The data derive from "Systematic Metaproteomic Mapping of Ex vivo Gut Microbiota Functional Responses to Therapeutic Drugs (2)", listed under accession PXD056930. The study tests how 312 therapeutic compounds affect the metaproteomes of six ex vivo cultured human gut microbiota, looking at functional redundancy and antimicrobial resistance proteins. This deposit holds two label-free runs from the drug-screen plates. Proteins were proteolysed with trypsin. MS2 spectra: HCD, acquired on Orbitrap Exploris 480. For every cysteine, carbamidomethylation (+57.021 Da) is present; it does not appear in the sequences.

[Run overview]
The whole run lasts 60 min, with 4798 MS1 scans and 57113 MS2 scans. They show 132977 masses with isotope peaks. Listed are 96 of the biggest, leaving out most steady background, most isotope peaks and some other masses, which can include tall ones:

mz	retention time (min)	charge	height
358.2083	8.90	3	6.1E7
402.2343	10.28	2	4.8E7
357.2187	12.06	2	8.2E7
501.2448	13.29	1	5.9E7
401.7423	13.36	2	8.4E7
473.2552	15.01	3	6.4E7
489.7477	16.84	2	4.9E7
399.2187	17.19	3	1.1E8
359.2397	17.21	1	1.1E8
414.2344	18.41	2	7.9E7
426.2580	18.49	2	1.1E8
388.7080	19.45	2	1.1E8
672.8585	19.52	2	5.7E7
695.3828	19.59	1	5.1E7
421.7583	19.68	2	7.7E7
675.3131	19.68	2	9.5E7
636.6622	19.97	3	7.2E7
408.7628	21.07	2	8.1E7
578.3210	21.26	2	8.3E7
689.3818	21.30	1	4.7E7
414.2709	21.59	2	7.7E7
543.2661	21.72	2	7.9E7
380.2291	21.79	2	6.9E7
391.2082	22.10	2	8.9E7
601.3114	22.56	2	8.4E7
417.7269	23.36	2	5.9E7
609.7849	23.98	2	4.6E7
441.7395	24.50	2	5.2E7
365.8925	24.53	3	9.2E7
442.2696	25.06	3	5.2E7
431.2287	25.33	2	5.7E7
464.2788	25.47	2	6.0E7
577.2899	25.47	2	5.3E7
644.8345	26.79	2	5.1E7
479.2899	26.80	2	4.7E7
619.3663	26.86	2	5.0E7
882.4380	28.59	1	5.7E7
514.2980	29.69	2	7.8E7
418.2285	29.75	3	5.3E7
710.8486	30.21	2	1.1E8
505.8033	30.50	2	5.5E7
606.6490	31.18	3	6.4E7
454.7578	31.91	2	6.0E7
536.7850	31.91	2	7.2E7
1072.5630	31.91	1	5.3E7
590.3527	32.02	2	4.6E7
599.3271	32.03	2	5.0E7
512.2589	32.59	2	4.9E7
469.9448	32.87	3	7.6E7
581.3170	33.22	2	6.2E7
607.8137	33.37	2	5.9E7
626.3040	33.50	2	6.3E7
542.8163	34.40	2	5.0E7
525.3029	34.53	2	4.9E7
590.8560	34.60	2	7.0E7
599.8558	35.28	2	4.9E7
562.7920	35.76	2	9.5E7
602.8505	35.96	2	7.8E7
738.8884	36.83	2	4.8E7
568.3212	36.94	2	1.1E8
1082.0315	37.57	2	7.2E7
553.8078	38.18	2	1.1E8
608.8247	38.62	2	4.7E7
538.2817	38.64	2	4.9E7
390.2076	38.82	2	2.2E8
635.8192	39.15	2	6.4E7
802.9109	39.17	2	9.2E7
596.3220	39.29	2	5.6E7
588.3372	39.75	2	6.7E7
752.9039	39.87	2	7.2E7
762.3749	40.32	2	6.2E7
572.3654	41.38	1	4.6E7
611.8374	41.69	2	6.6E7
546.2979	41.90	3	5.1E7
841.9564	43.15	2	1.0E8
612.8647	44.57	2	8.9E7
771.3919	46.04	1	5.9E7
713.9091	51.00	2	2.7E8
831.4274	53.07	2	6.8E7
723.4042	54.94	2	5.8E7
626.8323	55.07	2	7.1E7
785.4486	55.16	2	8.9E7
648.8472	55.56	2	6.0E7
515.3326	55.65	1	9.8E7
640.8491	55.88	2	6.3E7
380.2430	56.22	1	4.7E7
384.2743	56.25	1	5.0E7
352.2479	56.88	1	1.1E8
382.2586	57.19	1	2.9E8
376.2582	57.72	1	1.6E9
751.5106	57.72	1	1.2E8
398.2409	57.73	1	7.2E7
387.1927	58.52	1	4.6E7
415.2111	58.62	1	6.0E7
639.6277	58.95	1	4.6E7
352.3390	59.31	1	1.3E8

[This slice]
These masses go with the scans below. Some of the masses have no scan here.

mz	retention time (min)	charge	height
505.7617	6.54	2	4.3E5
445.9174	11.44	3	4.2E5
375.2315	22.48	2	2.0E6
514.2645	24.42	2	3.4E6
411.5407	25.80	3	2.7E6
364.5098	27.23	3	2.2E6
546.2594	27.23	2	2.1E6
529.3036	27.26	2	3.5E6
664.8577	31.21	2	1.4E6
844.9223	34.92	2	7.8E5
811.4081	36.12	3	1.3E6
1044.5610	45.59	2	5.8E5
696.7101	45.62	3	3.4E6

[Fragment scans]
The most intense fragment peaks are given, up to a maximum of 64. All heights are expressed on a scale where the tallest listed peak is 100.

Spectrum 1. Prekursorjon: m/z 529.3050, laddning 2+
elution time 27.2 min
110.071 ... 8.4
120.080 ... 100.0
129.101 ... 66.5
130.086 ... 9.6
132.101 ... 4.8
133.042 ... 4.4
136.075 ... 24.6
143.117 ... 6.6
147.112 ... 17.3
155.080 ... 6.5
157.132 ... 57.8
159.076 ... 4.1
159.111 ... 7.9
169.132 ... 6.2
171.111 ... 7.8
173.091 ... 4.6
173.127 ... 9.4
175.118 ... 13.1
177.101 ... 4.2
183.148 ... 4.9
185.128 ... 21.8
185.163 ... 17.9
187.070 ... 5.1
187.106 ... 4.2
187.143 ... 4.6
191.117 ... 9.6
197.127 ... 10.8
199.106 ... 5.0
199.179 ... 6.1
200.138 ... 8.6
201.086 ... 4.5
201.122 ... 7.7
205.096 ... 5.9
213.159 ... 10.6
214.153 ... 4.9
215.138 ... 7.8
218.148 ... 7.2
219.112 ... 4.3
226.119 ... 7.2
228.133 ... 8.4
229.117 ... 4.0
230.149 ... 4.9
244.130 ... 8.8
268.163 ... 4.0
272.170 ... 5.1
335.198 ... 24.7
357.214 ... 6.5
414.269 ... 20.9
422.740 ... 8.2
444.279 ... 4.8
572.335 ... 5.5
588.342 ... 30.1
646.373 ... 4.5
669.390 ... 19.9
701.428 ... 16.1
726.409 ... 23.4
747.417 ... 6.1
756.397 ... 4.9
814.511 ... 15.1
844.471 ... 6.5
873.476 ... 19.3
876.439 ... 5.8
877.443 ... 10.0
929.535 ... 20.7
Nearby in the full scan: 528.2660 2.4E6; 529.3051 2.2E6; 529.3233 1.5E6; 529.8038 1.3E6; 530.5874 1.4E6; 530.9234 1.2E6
Peak assignments: 147.11 -> y1, 218.15 -> y2, 414.27 -> y4, 572.34 -> y6, 669.39 -> y7, 335.20 -> y7^2+, 726.41 -> y8, 873.48 -> y9, 185.13 -> b2, 129.10 -> y1-H2O, 130.09 -> y1-NH3, 200.14 -> y2-H2O, 201.12 -> y2-NH3, 157.13 -> a2, 143.12 -> internal-VA-CO, 155.08 -> internal-GP, 159.08 -> internal-GT, 169.13 -> internal-PV-CO, 171.11 -> internal-VA, 177.10 -> internal-FG-CO, 197.13 -> internal-PV, 199.11 -> internal-TP, 205.10 -> internal-FG, 268.16 -> internal-PVA, 120.08 -> imm(F)
Match: AIFGPGTPVAK, 99%

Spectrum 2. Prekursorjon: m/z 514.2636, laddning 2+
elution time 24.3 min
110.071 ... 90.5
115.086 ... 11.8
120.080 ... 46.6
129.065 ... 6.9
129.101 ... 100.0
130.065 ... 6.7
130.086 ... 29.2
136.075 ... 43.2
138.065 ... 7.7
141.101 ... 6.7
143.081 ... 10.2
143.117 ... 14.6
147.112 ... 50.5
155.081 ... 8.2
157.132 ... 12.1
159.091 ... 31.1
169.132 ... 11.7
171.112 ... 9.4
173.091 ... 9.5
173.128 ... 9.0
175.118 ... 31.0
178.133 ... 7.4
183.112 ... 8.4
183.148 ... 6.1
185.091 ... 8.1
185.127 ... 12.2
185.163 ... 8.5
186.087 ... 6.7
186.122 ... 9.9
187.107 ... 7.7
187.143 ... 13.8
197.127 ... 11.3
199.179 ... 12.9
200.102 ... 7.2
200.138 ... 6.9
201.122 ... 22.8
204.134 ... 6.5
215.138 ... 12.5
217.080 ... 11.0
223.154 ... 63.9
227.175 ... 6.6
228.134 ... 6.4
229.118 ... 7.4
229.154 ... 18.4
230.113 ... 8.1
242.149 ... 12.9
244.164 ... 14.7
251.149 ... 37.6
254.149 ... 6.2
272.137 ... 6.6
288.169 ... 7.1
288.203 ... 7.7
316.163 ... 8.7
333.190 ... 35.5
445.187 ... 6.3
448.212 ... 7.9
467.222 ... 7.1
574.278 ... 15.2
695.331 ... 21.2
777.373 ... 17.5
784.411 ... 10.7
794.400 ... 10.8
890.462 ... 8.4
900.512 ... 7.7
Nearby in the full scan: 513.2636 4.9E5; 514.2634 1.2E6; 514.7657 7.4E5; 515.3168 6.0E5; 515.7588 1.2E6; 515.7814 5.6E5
Peak assignments: 147.11 -> y1, 333.19 -> y2, 448.21 -> y3, 777.37 -> y6, 890.46 -> y7, 251.15 -> b2, 467.22 -> b4, 695.33 -> b6, 129.10 -> y1-H2O, 130.09 -> y1-NH3, 316.16 -> y2-NH3, 223.15 -> a2, 445.19 -> internal-SEID, 110.07 -> imm(H), 159.09 -> imm(W)
Match: HISEIDWK, 99%

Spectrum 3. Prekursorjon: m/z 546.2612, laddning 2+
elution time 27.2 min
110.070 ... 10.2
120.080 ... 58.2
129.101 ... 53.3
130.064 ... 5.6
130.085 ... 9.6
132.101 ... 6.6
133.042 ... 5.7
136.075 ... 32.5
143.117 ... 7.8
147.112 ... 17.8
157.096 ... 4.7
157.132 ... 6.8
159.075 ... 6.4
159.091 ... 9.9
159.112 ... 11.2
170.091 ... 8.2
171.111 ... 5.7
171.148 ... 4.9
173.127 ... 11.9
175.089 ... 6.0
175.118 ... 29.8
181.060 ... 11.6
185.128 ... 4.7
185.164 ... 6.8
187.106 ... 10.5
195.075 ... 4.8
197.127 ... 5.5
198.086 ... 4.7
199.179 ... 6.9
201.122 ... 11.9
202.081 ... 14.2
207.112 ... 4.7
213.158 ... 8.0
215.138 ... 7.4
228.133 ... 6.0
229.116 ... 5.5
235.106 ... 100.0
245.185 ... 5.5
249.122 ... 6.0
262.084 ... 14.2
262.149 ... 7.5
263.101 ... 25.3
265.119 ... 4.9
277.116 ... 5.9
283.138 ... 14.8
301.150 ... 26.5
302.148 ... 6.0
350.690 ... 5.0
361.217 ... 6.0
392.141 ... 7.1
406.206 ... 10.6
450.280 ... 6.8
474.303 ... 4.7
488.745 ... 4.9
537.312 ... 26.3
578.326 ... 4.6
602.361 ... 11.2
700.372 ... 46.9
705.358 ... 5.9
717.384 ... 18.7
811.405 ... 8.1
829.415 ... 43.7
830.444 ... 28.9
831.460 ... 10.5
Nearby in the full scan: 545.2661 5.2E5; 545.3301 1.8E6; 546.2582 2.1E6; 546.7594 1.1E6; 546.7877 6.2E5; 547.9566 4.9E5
Peak assignments: 175.12 -> y1, 450.28 -> y3, 537.31 -> y4, 700.37 -> y5, 350.69 -> y5^2+, 829.42 -> y6, 488.75 -> y7^2+, 263.10 -> b2, 392.14 -> b3, 811.41 -> y6-H2O, 406.21 -> y6-H2O^2+, 235.11 -> a2, 249.12 -> internal-FE-CO, 277.12 -> internal-FE, 120.08 -> imm(F), 136.08 -> imm(Y)
Match: DFEYSFKR, 99%

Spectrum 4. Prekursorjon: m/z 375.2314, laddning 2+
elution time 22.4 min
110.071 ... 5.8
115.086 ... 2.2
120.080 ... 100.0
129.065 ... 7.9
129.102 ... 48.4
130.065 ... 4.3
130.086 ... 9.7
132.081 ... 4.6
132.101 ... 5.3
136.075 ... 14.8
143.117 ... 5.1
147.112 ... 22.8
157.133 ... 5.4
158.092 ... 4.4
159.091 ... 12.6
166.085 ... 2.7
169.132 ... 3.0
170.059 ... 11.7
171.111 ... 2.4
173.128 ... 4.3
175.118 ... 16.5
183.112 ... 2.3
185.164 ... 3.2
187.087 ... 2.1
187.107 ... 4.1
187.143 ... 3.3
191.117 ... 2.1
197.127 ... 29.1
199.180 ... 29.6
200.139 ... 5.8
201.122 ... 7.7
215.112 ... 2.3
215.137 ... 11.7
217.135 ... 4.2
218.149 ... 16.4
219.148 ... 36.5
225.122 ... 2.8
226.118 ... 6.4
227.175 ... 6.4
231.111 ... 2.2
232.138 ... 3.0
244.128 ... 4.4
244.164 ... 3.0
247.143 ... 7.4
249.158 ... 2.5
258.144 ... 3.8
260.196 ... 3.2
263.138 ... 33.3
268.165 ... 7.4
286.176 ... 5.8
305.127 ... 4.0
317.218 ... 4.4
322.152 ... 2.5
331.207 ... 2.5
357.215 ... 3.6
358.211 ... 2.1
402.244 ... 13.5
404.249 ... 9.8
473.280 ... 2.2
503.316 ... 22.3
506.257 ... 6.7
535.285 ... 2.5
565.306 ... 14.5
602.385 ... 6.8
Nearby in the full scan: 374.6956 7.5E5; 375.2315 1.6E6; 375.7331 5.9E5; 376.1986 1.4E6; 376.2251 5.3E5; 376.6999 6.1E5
Peak assignments: none
Match: no reliable match

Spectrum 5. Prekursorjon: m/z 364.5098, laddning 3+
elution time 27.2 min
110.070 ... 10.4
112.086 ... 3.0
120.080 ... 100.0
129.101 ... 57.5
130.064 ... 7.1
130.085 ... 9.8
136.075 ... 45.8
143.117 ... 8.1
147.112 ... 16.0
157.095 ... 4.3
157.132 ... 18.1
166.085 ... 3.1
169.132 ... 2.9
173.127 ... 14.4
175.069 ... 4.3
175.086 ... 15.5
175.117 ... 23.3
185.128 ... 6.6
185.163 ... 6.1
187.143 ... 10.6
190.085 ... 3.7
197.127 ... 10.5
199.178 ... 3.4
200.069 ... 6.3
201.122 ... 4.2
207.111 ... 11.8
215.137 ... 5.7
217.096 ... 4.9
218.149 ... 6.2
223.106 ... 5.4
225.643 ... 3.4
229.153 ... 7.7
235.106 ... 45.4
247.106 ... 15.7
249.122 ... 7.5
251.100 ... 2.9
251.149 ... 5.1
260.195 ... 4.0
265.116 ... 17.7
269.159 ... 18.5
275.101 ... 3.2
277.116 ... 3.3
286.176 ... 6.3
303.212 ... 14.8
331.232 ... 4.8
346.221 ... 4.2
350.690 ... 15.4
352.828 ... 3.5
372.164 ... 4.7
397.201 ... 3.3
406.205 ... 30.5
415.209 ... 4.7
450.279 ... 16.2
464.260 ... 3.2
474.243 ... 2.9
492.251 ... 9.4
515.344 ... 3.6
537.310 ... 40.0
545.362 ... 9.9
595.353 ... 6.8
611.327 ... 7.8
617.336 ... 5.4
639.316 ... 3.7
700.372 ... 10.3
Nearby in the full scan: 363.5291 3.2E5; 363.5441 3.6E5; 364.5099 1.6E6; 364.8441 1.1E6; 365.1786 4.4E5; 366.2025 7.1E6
The same neutral mass as scan 3, at another charge and at about the same time. The peaks in common include that scan's y1, y3, y4, y5 and y5^2+.
Peak assignments: 175.12 -> y1, 303.21 -> y2, 450.28 -> y3, 225.64 -> y3^2+, 537.31 -> y4, 269.16 -> y4^2+, 700.37 -> y5, 350.69 -> y5^2+, 415.21 -> y6^2+, 406.21 -> y6-H2O^2+, 235.11 -> a2, 223.11 -> internal-YS-CO, 249.12 -> internal-FE-CO, 251.10 -> internal-YS, 277.12 -> internal-FE, 112.09 -> imm(R-NH3), 120.08 -> imm(F), 136.08 -> imm(Y)
Match: DFEYSFKR, 99%

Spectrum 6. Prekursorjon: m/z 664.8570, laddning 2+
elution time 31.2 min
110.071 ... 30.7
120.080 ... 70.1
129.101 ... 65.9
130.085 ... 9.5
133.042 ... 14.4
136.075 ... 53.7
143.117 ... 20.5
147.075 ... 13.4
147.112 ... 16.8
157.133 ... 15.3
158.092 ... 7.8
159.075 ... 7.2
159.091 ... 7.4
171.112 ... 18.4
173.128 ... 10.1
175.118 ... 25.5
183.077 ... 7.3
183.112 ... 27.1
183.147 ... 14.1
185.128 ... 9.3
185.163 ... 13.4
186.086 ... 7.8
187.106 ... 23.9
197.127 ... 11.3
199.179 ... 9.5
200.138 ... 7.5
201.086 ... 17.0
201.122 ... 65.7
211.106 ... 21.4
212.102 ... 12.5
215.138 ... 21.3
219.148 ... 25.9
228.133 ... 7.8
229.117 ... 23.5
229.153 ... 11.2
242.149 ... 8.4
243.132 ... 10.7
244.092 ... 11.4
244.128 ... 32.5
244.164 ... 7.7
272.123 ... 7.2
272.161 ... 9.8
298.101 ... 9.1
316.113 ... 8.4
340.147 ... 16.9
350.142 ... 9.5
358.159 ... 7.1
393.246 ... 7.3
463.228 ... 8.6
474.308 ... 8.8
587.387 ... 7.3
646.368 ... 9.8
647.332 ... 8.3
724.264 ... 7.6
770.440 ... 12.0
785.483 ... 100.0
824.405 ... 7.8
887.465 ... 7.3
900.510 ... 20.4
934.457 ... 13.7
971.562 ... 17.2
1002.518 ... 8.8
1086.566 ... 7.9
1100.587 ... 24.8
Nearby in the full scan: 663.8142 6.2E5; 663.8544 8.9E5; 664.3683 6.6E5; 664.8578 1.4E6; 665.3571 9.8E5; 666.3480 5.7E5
Peak assignments: 175.12 -> y1, 587.39 -> y5, 785.48 -> y7, 393.25 -> y7^2+, 900.51 -> y8, 1100.59 -> y10, 229.12 -> b2, 358.16 -> b3, 158.09 -> y1-NH3, 211.11 -> b2-H2O, 340.15 -> b3-H2O, 201.12 -> a2, 298.10 -> internal-EAD-H2O, 316.11 -> internal-EAD
Match: EVEADPTLSIVR, 99%

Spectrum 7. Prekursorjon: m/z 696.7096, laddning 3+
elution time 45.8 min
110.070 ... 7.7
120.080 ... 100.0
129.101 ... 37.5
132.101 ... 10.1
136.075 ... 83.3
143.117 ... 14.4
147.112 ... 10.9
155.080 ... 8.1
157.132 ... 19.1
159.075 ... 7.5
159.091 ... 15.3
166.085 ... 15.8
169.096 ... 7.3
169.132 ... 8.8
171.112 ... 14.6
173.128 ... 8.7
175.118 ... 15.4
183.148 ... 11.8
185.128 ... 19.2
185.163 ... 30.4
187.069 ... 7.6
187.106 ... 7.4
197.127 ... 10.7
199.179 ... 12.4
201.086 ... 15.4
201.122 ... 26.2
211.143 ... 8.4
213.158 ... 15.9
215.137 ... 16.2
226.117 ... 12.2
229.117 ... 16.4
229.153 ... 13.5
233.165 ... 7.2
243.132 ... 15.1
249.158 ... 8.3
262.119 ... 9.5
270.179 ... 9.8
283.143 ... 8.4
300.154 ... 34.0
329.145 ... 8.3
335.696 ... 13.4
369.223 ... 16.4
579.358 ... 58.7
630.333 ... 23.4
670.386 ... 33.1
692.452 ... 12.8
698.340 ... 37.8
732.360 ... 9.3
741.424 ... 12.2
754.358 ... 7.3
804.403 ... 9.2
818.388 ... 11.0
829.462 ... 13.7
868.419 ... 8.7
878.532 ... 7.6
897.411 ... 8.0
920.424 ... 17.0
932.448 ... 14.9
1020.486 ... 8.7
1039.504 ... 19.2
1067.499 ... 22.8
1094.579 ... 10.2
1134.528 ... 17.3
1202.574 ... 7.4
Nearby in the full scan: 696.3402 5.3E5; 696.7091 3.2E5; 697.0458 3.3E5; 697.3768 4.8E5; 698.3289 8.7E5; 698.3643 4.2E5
Peak assignments: 175.12 -> y1, 630.33 -> y5, 829.46 -> y7, 732.36 -> y13^2+, 213.16 -> b2, 270.18 -> b3, 185.16 -> a2, 300.15 -> internal-GLE, 120.08 -> imm(F), 136.08 -> imm(Y)
Match: IVGLELGADDYIAKPFNPR, 90%

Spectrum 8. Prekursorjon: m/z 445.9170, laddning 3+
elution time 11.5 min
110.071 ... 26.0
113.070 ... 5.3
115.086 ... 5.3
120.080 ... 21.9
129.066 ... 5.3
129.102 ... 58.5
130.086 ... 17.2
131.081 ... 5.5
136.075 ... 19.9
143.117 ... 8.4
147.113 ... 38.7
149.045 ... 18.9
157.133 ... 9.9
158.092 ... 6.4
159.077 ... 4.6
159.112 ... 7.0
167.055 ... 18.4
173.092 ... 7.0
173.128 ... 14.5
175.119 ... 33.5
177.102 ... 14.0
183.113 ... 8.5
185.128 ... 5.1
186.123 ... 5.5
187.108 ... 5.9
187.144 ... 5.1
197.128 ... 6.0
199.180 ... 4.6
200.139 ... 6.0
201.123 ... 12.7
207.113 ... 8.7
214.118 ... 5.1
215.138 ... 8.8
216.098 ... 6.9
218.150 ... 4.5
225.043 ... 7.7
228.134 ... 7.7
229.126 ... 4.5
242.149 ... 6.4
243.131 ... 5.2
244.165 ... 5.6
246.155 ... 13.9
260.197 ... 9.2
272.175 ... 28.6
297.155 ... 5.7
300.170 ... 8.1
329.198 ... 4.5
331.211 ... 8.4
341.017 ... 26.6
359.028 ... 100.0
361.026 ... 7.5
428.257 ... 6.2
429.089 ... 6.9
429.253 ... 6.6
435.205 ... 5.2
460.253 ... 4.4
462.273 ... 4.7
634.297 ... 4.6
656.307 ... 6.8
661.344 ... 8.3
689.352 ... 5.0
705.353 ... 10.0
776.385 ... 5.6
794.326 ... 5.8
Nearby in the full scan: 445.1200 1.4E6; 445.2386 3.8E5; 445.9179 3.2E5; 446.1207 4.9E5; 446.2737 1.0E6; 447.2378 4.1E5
Peak assignments: none
Match: unassigned

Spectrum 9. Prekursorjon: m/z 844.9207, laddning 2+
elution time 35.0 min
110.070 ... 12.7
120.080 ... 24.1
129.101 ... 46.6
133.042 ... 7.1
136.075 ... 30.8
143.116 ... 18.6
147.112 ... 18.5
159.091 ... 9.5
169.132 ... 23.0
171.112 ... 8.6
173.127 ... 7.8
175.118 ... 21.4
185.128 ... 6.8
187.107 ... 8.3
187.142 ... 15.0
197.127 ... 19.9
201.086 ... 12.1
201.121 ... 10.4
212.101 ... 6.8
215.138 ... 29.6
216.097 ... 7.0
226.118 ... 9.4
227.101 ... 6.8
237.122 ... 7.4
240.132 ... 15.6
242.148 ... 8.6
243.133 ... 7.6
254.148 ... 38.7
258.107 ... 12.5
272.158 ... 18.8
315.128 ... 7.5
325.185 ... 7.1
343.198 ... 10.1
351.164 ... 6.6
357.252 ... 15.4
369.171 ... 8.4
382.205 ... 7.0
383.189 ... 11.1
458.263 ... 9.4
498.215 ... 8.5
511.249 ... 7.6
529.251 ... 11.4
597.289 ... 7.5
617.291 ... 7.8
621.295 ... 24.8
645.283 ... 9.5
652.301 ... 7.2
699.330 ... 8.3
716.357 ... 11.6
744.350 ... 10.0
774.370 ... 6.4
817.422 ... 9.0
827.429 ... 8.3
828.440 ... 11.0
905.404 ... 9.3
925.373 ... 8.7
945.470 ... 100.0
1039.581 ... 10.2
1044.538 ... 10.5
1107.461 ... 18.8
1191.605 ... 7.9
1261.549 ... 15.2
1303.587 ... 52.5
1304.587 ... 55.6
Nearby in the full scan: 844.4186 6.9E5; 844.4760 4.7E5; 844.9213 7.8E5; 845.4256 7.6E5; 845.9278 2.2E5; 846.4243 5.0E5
Peak assignments: 175.12 -> y1, 621.30 -> y5, 945.47 -> y8, 1044.54 -> y9, 1191.61 -> y10, 240.13 -> b2, 369.17 -> b3, 498.22 -> b4, 645.28 -> b5, 744.35 -> b6, 351.16 -> b3-H2O, 617.29 -> a5, 716.36 -> a6, 254.15 -> internal-VPG, 325.19 -> internal-VPQ, 382.21 -> internal-QVPG, 383.19 -> internal-VPGE, 120.08 -> imm(F), 136.08 -> imm(Y)
Match: (pyro)-QKEEFVPQVPGEYR, 90%

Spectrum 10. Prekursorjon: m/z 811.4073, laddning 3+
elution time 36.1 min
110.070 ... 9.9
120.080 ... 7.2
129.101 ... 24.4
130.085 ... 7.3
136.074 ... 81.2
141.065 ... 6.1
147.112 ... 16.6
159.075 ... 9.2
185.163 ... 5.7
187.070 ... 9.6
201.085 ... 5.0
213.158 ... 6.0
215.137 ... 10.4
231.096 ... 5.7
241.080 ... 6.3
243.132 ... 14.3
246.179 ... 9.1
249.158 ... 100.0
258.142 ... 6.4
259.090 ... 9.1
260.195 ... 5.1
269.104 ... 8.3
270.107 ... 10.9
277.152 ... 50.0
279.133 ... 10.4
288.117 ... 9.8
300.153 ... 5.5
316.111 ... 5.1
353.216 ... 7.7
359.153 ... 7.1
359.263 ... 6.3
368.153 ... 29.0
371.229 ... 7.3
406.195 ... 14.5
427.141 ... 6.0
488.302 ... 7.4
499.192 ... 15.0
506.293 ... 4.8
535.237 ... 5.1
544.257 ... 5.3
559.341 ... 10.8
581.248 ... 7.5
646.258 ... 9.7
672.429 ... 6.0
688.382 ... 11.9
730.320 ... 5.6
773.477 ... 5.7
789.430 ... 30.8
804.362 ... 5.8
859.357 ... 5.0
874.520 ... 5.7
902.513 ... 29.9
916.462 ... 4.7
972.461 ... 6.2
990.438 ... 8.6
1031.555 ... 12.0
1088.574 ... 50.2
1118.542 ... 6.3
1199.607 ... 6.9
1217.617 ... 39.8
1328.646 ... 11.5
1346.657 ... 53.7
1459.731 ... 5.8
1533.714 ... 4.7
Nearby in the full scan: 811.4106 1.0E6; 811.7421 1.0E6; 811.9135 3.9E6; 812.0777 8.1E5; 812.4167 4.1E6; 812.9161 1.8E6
Peak assignments: 147.11 -> y1, 260.20 -> y2, 672.43 -> y6, 773.48 -> y7, 874.52 -> y8, 1533.71 -> y14, 916.46 -> y17^2+, 159.08 -> b2, 288.12 -> b3, 359.15 -> b4, 129.10 -> y1-H2O, 130.09 -> y1-NH3, 972.46 -> y18-NH3^2+, 141.07 -> b2-H2O, 270.11 -> b3-H2O
Match: ASEALEGLKGDNEDETTGIEIIK, 90%

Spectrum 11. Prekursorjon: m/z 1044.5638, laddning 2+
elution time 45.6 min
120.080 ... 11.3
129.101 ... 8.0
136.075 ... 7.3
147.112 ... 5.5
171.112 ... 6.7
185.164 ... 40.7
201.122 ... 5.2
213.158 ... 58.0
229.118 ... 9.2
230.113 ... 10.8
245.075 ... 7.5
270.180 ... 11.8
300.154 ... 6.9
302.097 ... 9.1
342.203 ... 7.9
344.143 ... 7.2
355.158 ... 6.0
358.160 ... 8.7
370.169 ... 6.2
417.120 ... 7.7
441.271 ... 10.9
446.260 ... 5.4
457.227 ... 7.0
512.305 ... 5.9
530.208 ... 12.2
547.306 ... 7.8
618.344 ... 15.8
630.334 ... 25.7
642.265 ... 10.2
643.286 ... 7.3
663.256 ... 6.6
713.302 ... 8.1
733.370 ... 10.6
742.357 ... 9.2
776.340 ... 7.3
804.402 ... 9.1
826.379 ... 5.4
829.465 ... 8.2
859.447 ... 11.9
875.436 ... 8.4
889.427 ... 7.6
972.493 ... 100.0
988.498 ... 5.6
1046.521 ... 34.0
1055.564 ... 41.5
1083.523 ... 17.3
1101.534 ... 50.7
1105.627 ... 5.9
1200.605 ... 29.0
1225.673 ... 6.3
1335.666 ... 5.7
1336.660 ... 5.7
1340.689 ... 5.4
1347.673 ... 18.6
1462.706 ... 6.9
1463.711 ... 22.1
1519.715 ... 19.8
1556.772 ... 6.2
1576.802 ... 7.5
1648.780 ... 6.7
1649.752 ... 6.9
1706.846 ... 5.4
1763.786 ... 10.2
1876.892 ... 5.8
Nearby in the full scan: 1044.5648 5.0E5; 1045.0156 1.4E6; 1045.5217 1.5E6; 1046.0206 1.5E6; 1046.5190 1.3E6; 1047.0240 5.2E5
The same neutral mass as scan 7, at another charge and at about the same time. Shared peaks include scan 7's b2, b3, y5 and y7.
Peak assignments: 630.33 -> y5, 829.47 -> y7, 1105.63 -> y9, 1335.67 -> y11, 1463.71 -> y13, 1576.80 -> y14, 213.16 -> b2, 270.18 -> b3, 512.31 -> b5, 185.16 -> a2, 300.15 -> internal-GLE, 302.10 -> internal-ADD, 120.08 -> imm(F), 136.08 -> imm(Y), 1336.66 -> y11 iso1
Match: IVGLELGADDYIAKPFNPR, 90%

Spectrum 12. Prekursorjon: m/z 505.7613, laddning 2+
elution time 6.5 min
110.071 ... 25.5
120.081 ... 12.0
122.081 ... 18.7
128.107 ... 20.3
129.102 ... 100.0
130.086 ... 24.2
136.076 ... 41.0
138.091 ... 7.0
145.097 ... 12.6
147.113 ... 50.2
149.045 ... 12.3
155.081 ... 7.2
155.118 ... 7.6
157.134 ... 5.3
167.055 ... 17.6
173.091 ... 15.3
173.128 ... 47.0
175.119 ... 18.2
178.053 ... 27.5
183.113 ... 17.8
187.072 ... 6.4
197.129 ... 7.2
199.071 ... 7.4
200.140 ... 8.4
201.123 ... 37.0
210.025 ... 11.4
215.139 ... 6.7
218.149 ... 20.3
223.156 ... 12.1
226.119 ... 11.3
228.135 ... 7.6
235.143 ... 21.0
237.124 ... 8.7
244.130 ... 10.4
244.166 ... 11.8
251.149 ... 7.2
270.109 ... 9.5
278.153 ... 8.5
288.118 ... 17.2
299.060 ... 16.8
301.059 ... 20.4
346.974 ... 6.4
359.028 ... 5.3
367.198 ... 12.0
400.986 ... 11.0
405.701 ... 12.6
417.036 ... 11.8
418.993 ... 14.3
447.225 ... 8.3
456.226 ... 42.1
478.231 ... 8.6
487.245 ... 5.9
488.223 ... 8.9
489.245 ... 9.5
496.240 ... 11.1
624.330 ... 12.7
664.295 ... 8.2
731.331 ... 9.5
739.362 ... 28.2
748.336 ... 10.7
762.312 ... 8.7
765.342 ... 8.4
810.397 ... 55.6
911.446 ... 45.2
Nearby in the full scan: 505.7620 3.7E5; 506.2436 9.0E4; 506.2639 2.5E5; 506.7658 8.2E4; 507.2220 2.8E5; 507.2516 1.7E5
Peak assignments: 147.11 -> y1, 367.20 -> y3, 496.24 -> y4, 624.33 -> y5, 739.36 -> y6, 810.40 -> y7, 405.70 -> y7^2+, 911.45 -> y8, 456.23 -> y8^2+, 201.12 -> b2, 129.10 -> y1-H2O, 130.09 -> y1-NH3, 478.23 -> y4-H2O, 447.23 -> y8-H2O^2+, 183.11 -> b2-H2O, 173.13 -> a2, 244.17 -> a3, 145.10 -> internal-TA-CO, 155.08 -> internal-TA-H2O, 173.09 -> internal-TA, 187.07 -> internal-AD, 244.13 -> internal-DK, 270.11 -> internal-TAD-H2O, 288.12 -> internal-TAD, 136.08 -> imm(Y)
Match: VTADKEGYK, 99%

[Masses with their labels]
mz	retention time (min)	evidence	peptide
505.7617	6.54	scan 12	VTADKEGYK
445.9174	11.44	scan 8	no label
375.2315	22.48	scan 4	no label
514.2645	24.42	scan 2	HISEIDWK
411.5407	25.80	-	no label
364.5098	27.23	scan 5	DFEYSFKR
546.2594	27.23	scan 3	DFEYSFKR
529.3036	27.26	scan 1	AIFGPGTPVAK
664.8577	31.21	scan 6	EVEADPTLSIVR
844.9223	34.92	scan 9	(pyro)-QKEEFVPQVPGEYR
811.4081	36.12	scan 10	ASEALEGLKGDNEDETTGIEIIK
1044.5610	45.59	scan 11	IVGLELGADDYIAKPFNPR
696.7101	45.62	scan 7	IVGLELGADDYIAKPFNPR